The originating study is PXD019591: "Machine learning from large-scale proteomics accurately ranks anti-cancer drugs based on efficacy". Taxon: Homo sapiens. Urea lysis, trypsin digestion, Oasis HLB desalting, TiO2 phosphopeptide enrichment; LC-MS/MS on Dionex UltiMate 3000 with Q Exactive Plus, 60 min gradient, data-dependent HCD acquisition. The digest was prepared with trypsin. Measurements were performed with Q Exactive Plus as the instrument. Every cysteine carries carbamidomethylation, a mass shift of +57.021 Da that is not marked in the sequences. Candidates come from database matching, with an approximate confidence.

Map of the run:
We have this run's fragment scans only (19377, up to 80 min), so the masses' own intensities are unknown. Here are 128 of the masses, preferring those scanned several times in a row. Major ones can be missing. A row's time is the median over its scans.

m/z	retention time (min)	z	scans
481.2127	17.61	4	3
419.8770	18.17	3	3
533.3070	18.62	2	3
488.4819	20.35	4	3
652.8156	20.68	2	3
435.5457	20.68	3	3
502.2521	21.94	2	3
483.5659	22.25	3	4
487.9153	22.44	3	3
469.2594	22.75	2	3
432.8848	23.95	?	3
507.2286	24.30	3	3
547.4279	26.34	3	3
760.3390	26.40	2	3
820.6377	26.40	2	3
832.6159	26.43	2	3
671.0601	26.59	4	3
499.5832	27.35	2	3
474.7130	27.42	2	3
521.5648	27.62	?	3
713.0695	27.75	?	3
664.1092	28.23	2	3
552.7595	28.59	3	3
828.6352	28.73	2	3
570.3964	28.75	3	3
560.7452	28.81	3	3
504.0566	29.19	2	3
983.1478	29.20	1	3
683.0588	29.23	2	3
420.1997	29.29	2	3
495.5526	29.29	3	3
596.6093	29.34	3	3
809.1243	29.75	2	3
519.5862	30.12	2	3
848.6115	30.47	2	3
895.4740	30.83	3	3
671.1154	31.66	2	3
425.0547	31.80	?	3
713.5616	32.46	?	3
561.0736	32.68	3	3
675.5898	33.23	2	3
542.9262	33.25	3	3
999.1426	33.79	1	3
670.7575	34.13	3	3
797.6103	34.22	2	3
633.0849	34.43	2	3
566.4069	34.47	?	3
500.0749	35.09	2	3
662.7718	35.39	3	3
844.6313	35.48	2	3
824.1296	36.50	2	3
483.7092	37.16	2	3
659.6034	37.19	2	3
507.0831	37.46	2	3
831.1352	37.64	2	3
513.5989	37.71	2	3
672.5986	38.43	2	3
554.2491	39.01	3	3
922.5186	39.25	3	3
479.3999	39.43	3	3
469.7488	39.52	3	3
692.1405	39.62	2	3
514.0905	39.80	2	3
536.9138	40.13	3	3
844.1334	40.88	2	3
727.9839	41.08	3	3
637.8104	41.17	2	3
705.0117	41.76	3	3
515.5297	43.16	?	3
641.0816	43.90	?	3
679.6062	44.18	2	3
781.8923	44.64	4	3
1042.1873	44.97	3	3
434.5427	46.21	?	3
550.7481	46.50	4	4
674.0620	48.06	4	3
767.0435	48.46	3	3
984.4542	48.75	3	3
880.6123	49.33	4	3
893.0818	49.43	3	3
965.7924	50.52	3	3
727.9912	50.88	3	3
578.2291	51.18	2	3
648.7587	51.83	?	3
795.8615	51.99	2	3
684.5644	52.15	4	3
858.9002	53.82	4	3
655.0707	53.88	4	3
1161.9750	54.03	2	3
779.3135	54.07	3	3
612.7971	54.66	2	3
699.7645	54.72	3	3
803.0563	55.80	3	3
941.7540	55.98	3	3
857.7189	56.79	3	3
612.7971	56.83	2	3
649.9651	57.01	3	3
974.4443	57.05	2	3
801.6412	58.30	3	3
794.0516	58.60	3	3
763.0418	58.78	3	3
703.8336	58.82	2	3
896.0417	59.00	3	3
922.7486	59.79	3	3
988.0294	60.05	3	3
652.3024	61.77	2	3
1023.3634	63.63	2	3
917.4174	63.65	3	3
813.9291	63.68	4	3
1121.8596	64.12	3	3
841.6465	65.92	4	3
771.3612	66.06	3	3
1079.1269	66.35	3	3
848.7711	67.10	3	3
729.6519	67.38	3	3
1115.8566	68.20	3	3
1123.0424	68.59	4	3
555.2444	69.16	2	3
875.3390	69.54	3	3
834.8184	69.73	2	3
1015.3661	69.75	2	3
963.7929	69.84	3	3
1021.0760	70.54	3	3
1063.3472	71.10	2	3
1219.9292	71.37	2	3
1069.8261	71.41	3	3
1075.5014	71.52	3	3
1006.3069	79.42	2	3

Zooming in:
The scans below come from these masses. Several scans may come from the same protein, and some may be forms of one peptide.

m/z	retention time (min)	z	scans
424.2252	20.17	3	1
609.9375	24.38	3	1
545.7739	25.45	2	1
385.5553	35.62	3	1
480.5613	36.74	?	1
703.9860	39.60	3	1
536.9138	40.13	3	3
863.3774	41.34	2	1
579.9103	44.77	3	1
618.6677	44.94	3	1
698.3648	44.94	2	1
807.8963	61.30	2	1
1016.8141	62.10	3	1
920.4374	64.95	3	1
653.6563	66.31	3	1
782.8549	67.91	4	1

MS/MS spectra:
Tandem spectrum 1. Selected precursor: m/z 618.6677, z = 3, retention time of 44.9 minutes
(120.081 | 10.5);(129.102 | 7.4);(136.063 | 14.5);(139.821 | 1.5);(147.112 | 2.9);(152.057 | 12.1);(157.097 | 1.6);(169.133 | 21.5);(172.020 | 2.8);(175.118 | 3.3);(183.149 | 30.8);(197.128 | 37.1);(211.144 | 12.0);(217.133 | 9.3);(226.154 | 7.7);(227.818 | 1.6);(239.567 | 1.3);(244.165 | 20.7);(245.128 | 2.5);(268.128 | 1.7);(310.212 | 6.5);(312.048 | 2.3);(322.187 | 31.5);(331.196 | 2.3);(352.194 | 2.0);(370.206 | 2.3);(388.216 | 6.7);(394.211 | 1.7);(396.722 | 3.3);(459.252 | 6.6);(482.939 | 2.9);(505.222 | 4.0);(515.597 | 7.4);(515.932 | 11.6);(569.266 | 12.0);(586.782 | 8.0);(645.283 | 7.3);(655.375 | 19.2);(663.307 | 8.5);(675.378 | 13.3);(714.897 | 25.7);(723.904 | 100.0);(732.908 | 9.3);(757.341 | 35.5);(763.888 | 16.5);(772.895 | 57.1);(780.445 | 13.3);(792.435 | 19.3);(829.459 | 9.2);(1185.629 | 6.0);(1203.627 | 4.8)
Possible identities:
1) VPLPSTIRPAS[Phospho]PVAGSPK (probable)
From: Isoform 2 of Bifunctional coenzyme A synthase (COASY, Q13057-2) (or a close relative)
Fragment matches: y1-18 at 129.10, y1 at 147.11, y3-18^2 at 157.10, a2 at 169.13, internal-PL-28 at 183.15, b2 at 197.13, internal-PL at 211.14, y2-18 at 226.15, y2 at 244.17, b3 at 310.21, y3 at 331.20, y4-18 at 370.21, y4 at 388.22, y5 at 459.25, y15^3 at 515.60, y15^3 M+1 at 515.93, y7 at 655.38, y14-98^2 at 675.38, y15-98^2 at 723.90, y15-18^2 at 763.89, y15^2 at 772.90, y16-98^2 at 780.45

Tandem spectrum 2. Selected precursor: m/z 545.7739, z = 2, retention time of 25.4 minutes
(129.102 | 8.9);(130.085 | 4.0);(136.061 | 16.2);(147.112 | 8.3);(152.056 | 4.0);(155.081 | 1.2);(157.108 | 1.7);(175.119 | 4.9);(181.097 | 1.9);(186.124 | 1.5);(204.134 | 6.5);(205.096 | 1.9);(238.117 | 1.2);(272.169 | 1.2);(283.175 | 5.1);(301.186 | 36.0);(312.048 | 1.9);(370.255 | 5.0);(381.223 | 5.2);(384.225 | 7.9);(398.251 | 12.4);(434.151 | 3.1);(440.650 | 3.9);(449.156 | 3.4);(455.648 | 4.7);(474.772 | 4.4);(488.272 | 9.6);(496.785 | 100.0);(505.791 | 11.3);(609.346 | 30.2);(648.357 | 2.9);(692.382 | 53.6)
Possible identities:
1) RGLAPNT[Phospho]PGK (confident)
From: Protein regulator of cytokinesis 1 (PRC1, O43663)
Fragment matches: y1-18 at 129.10, y1-17 at 130.09, y1 at 147.11, internal-PG at 155.08, y2-18 at 186.12, y2 at 204.13, y3-18 at 283.18, y3 at 301.19, a4 at 370.26, b4-17 at 381.22, y4-98 at 384.23, b4 at 398.25, p-98^2 at 496.79, b6 at 609.35, b7-98 at 692.38

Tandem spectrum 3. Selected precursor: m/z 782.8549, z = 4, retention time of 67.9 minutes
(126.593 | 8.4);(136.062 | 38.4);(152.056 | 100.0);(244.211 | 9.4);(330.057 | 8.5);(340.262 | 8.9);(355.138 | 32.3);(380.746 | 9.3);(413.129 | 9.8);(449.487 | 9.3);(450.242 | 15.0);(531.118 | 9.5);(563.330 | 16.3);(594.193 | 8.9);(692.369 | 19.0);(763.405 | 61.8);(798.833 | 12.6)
Possible identities:
1) S[Phospho]LSSS[Phospho]PQAQPPRPAELSDEEVAELFQR (unlikely)
2) SLSSS[Phospho]PQAQPPRPAELS[Phospho]DEEVAELFQR (unlikely)
3) SLS[Phospho]SS[Phospho]PQAQPPRPAELSDEEVAELFQR (unlikely)
4) SLSS[Phospho]S[Phospho]PQAQPPRPAELSDEEVAELFQR (unlikely)
The doubt is over which residue is modified.
From: GRIP1-associated protein 1 (GRIPAP1, Q4V328), if the peptide is right
Fragment matches (first sequence): y3 at 450.24, y4 at 563.33, y5 at 692.37, y6 at 763.41

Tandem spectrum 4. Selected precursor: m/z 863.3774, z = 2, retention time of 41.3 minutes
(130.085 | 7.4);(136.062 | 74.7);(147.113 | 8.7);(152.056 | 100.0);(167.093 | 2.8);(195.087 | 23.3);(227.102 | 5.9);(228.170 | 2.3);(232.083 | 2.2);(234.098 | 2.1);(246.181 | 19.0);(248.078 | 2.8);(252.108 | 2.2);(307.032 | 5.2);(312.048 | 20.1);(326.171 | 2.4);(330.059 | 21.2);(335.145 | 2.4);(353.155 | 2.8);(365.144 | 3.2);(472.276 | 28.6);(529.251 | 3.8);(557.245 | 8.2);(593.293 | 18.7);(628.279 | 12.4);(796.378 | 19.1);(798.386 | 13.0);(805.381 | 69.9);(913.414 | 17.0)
Possible identities:
1) HGGTGFAGIDSSS[Phospho]PEVK (possible)
2) HGGTGFAGIDS[Phospho]SSPEVK (unlikely)
3) HGGTGFAGIDSS[Phospho]SPEVK (unlikely)
The doubt is over which residue is modified.
From: Poly(rC)-binding protein 1 (PCBP1, Q15365)
Fragment matches (first sequence): y1-17 at 130.09, y1 at 147.11, a2 at 167.09, b2 at 195.09, y2-18 at 228.17, b3-18 at 234.10, y2 at 246.18, b3 at 252.11, internal-PEV at 326.17, b4-18 at 335.15, b4 at 353.16, y4 at 472.28, a6 at 529.25, b6 at 557.25, b7 at 628.28, b9 at 798.39, b10 at 913.41

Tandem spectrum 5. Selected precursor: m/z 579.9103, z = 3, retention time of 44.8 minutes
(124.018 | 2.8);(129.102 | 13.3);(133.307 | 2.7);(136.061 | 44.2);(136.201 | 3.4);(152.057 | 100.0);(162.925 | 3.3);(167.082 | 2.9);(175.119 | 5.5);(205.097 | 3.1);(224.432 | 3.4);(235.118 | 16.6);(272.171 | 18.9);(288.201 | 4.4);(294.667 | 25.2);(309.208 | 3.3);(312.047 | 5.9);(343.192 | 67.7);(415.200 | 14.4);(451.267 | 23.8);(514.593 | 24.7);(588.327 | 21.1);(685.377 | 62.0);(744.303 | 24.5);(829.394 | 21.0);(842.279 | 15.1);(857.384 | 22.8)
Possible identities:
1) S[Phospho]Y[Phospho]GSRN[Deamidated]GGIPHYLR (likely)
From: CLIP-associating protein 1 (CLASP1, Q7Z460), if the peptide is right
Fragment matches: y1 at 175.12, internal-PH at 235.12, y2 at 288.20, y4^2 at 294.67, y5^2 at 343.19, y3 at 451.27, y4 at 588.33, y5 at 685.38, b8-98 at 842.28

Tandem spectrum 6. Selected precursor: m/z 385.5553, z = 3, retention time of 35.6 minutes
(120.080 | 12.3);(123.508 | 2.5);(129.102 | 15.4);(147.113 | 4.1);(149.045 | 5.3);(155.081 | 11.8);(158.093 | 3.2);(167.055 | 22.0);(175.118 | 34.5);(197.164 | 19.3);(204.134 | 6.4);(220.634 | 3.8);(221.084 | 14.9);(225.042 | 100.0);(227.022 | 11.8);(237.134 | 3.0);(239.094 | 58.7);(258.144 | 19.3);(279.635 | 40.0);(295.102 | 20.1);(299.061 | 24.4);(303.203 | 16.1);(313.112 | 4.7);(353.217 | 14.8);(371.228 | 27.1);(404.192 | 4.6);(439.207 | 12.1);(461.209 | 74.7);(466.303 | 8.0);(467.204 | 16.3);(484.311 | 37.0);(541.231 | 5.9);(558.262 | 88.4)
Possible identities:
1) KELLLPGNN[Deamidated]R (probable)
2) KELLLPGN[Deamidated]NR (unlikely)
The doubt is over which residue is modified.
From: Intercellular adhesion molecule 1 (ICAM1, P05362)
Fragment matches (first sequence): internal-PG at 155.08, y1-17 at 158.09, y1 at 175.12, b2 at 258.14, y5^2 at 279.64, b3-18 at 353.22, b3 at 371.23, y3 at 404.19, y4 at 461.21, b4-18 at 466.30, b4 at 484.31, y5-17 at 541.23, y5 at 558.26

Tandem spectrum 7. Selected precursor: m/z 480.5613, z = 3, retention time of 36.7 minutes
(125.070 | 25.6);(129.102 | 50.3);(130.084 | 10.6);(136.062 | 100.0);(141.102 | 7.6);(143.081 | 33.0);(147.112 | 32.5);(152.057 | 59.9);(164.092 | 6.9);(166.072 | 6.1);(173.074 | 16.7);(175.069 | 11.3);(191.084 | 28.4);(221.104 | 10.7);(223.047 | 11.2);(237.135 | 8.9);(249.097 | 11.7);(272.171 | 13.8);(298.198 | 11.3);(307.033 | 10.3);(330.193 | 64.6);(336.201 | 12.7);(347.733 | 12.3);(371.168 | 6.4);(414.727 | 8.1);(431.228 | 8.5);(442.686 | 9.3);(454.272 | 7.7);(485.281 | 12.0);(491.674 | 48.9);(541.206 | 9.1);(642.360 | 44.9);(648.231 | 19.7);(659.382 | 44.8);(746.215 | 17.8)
Possible identities:
1) [Gln->pyro-Glu]-QHS[Phospho]SQDVHVVLK (likely)
2) [Gln->pyro-Glu]-QHSS[Phospho]QDVHVVLK (unlikely)
The doubt is over which residue is modified.
From: NSFL1 cofactor p47 (NSFL1C, Q9UNZ2)
Fragment matches (first sequence): y1-18 at 129.10, y1-17 at 130.08, y1 at 147.11, a2 at 221.10, b2 at 249.10, y5^2 at 298.20, internal-VHV at 336.20, y6^2 at 347.73, b8-98^2 at 442.69, b8^2 at 491.67, b9^2 at 541.21, b6-98 at 648.23, b6 at 746.22

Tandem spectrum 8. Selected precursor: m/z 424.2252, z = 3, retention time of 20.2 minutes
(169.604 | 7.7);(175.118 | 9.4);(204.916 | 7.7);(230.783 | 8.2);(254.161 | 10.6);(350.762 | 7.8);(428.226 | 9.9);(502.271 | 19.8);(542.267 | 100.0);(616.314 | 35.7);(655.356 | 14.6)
Possible identities:
1) RPSSNLNNNVR (confident)
From: G patch domain-containing protein 2 (GPATCH2, Q9NW75)
Fragment matches: y1 at 175.12, b2 at 254.16, b4 at 428.23, y4 at 502.27, b5 at 542.27, y5 at 616.31, b6 at 655.36

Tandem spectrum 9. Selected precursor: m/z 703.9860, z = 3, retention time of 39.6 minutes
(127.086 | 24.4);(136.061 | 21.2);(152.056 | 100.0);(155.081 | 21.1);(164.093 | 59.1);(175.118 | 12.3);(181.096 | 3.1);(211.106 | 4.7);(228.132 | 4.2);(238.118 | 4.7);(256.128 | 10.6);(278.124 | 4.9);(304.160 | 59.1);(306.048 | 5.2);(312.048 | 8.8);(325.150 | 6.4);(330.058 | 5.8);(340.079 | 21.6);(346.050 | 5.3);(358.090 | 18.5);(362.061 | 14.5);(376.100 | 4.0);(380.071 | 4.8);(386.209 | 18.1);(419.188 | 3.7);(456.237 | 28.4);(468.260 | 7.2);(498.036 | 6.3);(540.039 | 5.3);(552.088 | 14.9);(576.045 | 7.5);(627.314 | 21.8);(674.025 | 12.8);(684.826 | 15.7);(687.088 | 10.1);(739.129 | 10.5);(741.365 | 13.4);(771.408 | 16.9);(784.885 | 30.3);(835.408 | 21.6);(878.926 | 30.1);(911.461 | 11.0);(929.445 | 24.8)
Possible identities:
1) GPTSTSIDNIDGT[Phospho]PVRDER (confident)
From: Regulation of nuclear pre-mRNA domain-containing protein 2 (RPRD2, Q5VT52)
Fragment matches: a2 at 127.09, b2 at 155.08, y1 at 175.12, a3 at 228.13, b3-18 at 238.12, b3 at 256.13, y2 at 304.16, b4-18 at 325.15, y6^2 at 386.21, y3 at 419.19, y8-98^2 at 456.24, y11-98^2 at 627.31, y12-98^2 at 684.83, y13-98^2 at 741.37, y6 at 771.41, y14-98^2 at 784.89, y15-98^2 at 835.41, y16-98^2 at 878.93, y8-98 at 911.46, y17-98^2 at 929.45

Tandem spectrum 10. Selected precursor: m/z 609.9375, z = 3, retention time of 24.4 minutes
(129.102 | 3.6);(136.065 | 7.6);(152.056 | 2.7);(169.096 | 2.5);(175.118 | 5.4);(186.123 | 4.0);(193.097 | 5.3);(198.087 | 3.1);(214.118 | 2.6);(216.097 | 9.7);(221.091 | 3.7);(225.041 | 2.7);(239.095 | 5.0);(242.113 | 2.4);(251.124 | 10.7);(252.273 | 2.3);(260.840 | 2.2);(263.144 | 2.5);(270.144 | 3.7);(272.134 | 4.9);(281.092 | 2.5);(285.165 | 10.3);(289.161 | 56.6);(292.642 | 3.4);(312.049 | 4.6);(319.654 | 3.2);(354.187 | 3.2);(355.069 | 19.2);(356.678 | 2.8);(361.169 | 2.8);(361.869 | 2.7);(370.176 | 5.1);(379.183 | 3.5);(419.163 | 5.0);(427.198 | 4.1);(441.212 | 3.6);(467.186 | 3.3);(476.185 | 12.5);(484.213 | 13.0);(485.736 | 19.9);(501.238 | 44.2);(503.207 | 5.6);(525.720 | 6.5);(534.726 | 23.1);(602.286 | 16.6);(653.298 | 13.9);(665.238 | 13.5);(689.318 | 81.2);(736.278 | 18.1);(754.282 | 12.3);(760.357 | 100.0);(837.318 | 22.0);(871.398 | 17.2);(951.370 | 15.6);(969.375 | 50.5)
Possible identities:
1) RQS[Phospho]SGSATNVASTPDNR (possible)
2) RQSS[Phospho]GSATNVASTPDNR (unlikely)
The doubt is over which residue is modified.
From: CLIP-associating protein 1 (CLASP1, Q7Z460)
Fragment matches (first sequence): y1 at 175.12, internal-NV-28 at 186.12, internal-TN-18 at 198.09, internal-NV at 214.12, internal-TN at 216.10, y4^2 at 251.12, y2-17 at 272.13, b2 at 285.17, y2 at 289.16, y5-18^2 at 292.64, b3-98 at 354.19, b8-98^2 at 379.18, b8-18^2 at 419.16, b9-18^2 at 476.19, y4-17 at 484.21, b10-98^2 at 485.74, y4 at 501.24, b10-18^2 at 525.72, b10^2 at 534.73, y5 at 602.29, b6-18 at 665.24, y6 at 689.32, b7-18 at 736.28, b7 at 754.28, y7 at 760.36, b8-18 at 837.32, b9-98 at 871.40, b9-18 at 951.37, b9 at 969.38

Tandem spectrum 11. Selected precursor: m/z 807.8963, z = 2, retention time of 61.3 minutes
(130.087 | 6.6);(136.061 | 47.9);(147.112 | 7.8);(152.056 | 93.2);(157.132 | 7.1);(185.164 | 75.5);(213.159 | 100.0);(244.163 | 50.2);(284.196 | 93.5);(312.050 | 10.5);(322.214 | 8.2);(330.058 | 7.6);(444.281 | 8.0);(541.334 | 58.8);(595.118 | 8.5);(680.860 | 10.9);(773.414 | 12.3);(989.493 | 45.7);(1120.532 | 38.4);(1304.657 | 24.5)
Possible identities:
1) IVALMDTYS[Phospho]PSLPK (probable)
From: Ankyrin repeat and SAM domain-containing protein 3 (ANKS3, Q6ZW76)
Fragment matches: y1-17 at 130.09, y1 at 147.11, a2 at 185.16, b2 at 213.16, y2 at 244.16, b3 at 284.20, y4 at 444.28, y5 at 541.33, y7-98 at 773.41, y9-98 at 989.49, y10-98 at 1120.53, y12-98 at 1304.66

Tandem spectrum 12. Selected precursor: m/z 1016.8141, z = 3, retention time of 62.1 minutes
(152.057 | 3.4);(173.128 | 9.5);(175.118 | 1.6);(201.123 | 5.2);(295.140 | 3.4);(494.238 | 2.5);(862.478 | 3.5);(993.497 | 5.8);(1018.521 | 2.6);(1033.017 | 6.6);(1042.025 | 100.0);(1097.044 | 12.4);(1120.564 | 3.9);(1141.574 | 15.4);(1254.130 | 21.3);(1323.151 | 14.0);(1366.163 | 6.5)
Possible identities:
1) SLSSS[Phospho]PQAQPPRPAELSDEEVAELFQR (possible)
2) SLS[Phospho]SSPQAQPPRPAELSDEEVAELFQR (unlikely)
3) SLSS[Phospho]SPQAQPPRPAELSDEEVAELFQR (unlikely)
The doubt is over which residue is modified.
From: GRIP1-associated protein 1 (GRIPAP1, Q4V328)
Fragment matches (first sequence): a2 at 173.13, y1 at 175.12, b2 at 201.12, y7 at 862.48, y17^2 at 993.50, y18-18^2 at 1033.02, y18^2 at 1042.03, y19-18^2 at 1097.04, y9 at 1120.56, y20^2 at 1141.57, y22^2 at 1254.13

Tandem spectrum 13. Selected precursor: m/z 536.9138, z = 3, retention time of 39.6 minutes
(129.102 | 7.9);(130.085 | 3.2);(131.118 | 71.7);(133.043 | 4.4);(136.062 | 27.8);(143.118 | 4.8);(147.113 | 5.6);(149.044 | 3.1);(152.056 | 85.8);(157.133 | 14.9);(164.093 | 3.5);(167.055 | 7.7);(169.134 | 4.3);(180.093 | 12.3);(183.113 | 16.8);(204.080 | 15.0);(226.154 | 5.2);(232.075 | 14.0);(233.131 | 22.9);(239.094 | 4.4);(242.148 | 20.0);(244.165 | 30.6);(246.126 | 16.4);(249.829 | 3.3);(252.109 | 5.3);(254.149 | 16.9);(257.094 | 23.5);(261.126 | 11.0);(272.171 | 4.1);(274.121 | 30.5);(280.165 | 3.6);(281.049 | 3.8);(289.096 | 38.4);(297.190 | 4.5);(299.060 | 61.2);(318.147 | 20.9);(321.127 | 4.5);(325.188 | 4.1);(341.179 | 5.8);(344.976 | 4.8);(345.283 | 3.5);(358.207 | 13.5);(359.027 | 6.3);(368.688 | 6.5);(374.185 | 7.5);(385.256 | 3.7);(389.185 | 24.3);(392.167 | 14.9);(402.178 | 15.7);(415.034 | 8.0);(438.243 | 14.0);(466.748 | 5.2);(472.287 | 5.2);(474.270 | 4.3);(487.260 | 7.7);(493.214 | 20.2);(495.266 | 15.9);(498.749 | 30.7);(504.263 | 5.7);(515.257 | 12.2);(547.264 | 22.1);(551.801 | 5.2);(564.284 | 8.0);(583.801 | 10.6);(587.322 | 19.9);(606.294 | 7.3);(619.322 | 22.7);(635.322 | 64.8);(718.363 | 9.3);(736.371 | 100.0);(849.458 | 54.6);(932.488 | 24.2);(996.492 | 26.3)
Possible identities:
1) LCAGIM[Oxidation]ITAS[Phospho]HNPK (probable)
From: Phosphopentomutase (PGM2, Q96G03)
Fragment matches: y1-18 at 129.10, y1-17 at 130.09, imm(C(cam)) at 133.04, y1 at 147.11, y2-18 at 226.15, internal-AGI at 242.15, y2 at 244.17, a2 at 246.13, b2 at 274.12, internal-CAG at 289.10, internal-GIM[Oxidation] at 318.15, y3-17 at 341.18, y3 at 358.21, y7-98^2 at 368.69, a4 at 374.19, internal-AGIM[Oxidation] at 389.19, b4 at 402.18, y4 at 495.27, y9-98^2 at 498.75, b5 at 515.26, y5-98 at 564.28, y11-98^2 at 583.80, y12-98^2 at 619.32, y6-98 at 635.32, y7-98 at 736.37, y8-98 at 849.46, y9-98 at 996.49

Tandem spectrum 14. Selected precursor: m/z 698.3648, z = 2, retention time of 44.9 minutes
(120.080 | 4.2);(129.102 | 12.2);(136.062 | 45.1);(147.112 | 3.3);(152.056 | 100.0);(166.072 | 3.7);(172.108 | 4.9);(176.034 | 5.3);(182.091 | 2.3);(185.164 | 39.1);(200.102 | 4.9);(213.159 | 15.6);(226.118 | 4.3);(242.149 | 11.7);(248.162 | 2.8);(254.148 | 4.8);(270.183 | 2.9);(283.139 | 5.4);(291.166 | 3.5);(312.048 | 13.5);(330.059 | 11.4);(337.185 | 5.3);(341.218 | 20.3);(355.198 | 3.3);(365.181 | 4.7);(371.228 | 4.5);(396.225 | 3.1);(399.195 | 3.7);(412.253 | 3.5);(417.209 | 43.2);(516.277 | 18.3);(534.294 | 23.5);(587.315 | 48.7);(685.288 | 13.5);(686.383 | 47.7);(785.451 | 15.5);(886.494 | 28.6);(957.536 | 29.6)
Possible identities:
1) VLQATVVAVGS[Phospho]GSK (probable)
From: 10 kDa heat shock protein, mitochondrial (HSPE1, P61604)
Fragment matches: y1-18 at 129.10, y1 at 147.11, internal-QA-28 at 172.11, a2 at 185.16, internal-QA at 200.10, b2 at 213.16, internal-LQ at 242.15, y3 at 291.17, b3 at 341.22, internal-ATVV at 371.23, b4 at 412.25, y5-98 at 417.21, y6-98 at 516.28, y7-98 at 587.32, y7 at 685.29, y8-98 at 686.38, y9-98 at 785.45, y10-98 at 886.49, y11-98 at 957.54

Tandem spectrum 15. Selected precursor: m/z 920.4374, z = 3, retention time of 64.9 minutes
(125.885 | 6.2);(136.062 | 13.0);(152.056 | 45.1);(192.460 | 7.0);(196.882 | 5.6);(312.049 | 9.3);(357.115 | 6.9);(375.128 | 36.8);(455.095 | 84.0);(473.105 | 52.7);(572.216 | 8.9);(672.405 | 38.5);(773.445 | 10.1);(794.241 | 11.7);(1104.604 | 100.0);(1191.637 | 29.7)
Possible identities:
1) GNSSS[Phospho]PAPAASITSM[Oxidation]LSPSFTPTSVIR (unlikely)
2) GNSS[Phospho]SPAPAASITSM[Oxidation]LSPSFTPTSVIR (unlikely)
3) GNS[Phospho]SSPAPAASITSM[Oxidation]LSPSFTPTSVIR (unlikely)
4) GNSSSPAPAAS[Phospho]ITSM[Oxidation]LSPSFTPTSVIR (unlikely)
The doubt is over which residue is modified.
From: Eukaryotic translation initiation factor 4E transporter (EIF4ENIF1, Q9NRA8), if the peptide is right
Fragment matches (first sequence): y6 at 672.41, y7 at 773.45, y10 at 1104.60, y11 at 1191.64

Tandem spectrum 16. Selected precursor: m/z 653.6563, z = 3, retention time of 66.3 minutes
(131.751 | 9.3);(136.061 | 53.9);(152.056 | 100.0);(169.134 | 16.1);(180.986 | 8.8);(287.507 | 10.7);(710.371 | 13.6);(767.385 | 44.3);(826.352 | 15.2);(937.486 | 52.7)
Possible identities:
1) QAPS[Phospho]PPPAPVGLGSMAVFR (possible)
From: Isoform 2 of Bifunctional coenzyme A synthase (COASY, Q13057-2), if the peptide is right
Fragment matches: y6 at 710.37, y7 at 767.39, b8 at 826.35, y9 at 937.49

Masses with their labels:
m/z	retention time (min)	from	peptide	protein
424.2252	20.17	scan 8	RPSSNLNNNVR	GPATCH2
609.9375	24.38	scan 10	RQS[Phospho]SGSATNVASTPDNR (site uncertain)	CLASP1
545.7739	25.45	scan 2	RGLAPNT[Phospho]PGK	PRC1
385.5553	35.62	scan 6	KELLLPGNN[Deamidated]R (site uncertain)	ICAM1
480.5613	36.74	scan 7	[Gln->pyro-Glu]-QHS[Phospho]SQDVHVVLK (site uncertain)	NSFL1C
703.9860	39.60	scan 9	GPTSTSIDNIDGT[Phospho]PVRDER	RPRD2
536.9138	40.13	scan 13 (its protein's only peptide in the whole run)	LCAGIM[Oxidation]ITAS[Phospho]HNPK	PGM2 (rests on one peptide)
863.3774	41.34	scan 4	HGGTGFAGIDSSS[Phospho]PEVK (site uncertain)	PCBP1
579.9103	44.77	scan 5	S[Phospho]Y[Phospho]GSRN[Deamidated]GGIPHYLR (uncertain)	CLASP1, if the peptide is right
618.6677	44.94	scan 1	VPLPSTIRPAS[Phospho]PVAGSPK	COASY (or a close relative)
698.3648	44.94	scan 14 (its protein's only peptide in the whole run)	VLQATVVAVGS[Phospho]GSK	HSPE1 (rests on one peptide)
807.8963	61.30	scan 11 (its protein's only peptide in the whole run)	IVALMDTYS[Phospho]PSLPK	ANKS3 (rests on one peptide)
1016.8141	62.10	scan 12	SLSSS[Phospho]PQAQPPRPAELSDEEVAELFQR (site uncertain)	GRIPAP1
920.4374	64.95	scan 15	GNSSS[Phospho]PAPAASITSM[Oxidation]LSPSFTPTSVIR (only a guess)	EIF4ENIF1, if the peptide is right
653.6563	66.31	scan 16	QAPS[Phospho]PPPAPVGLGSMAVFR (uncertain)	COASY, if the peptide is right
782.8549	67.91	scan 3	S[Phospho]LSSS[Phospho]PQAQPPRPAELSDEEVAELFQR (only a guess)	GRIPAP1, if the peptide is right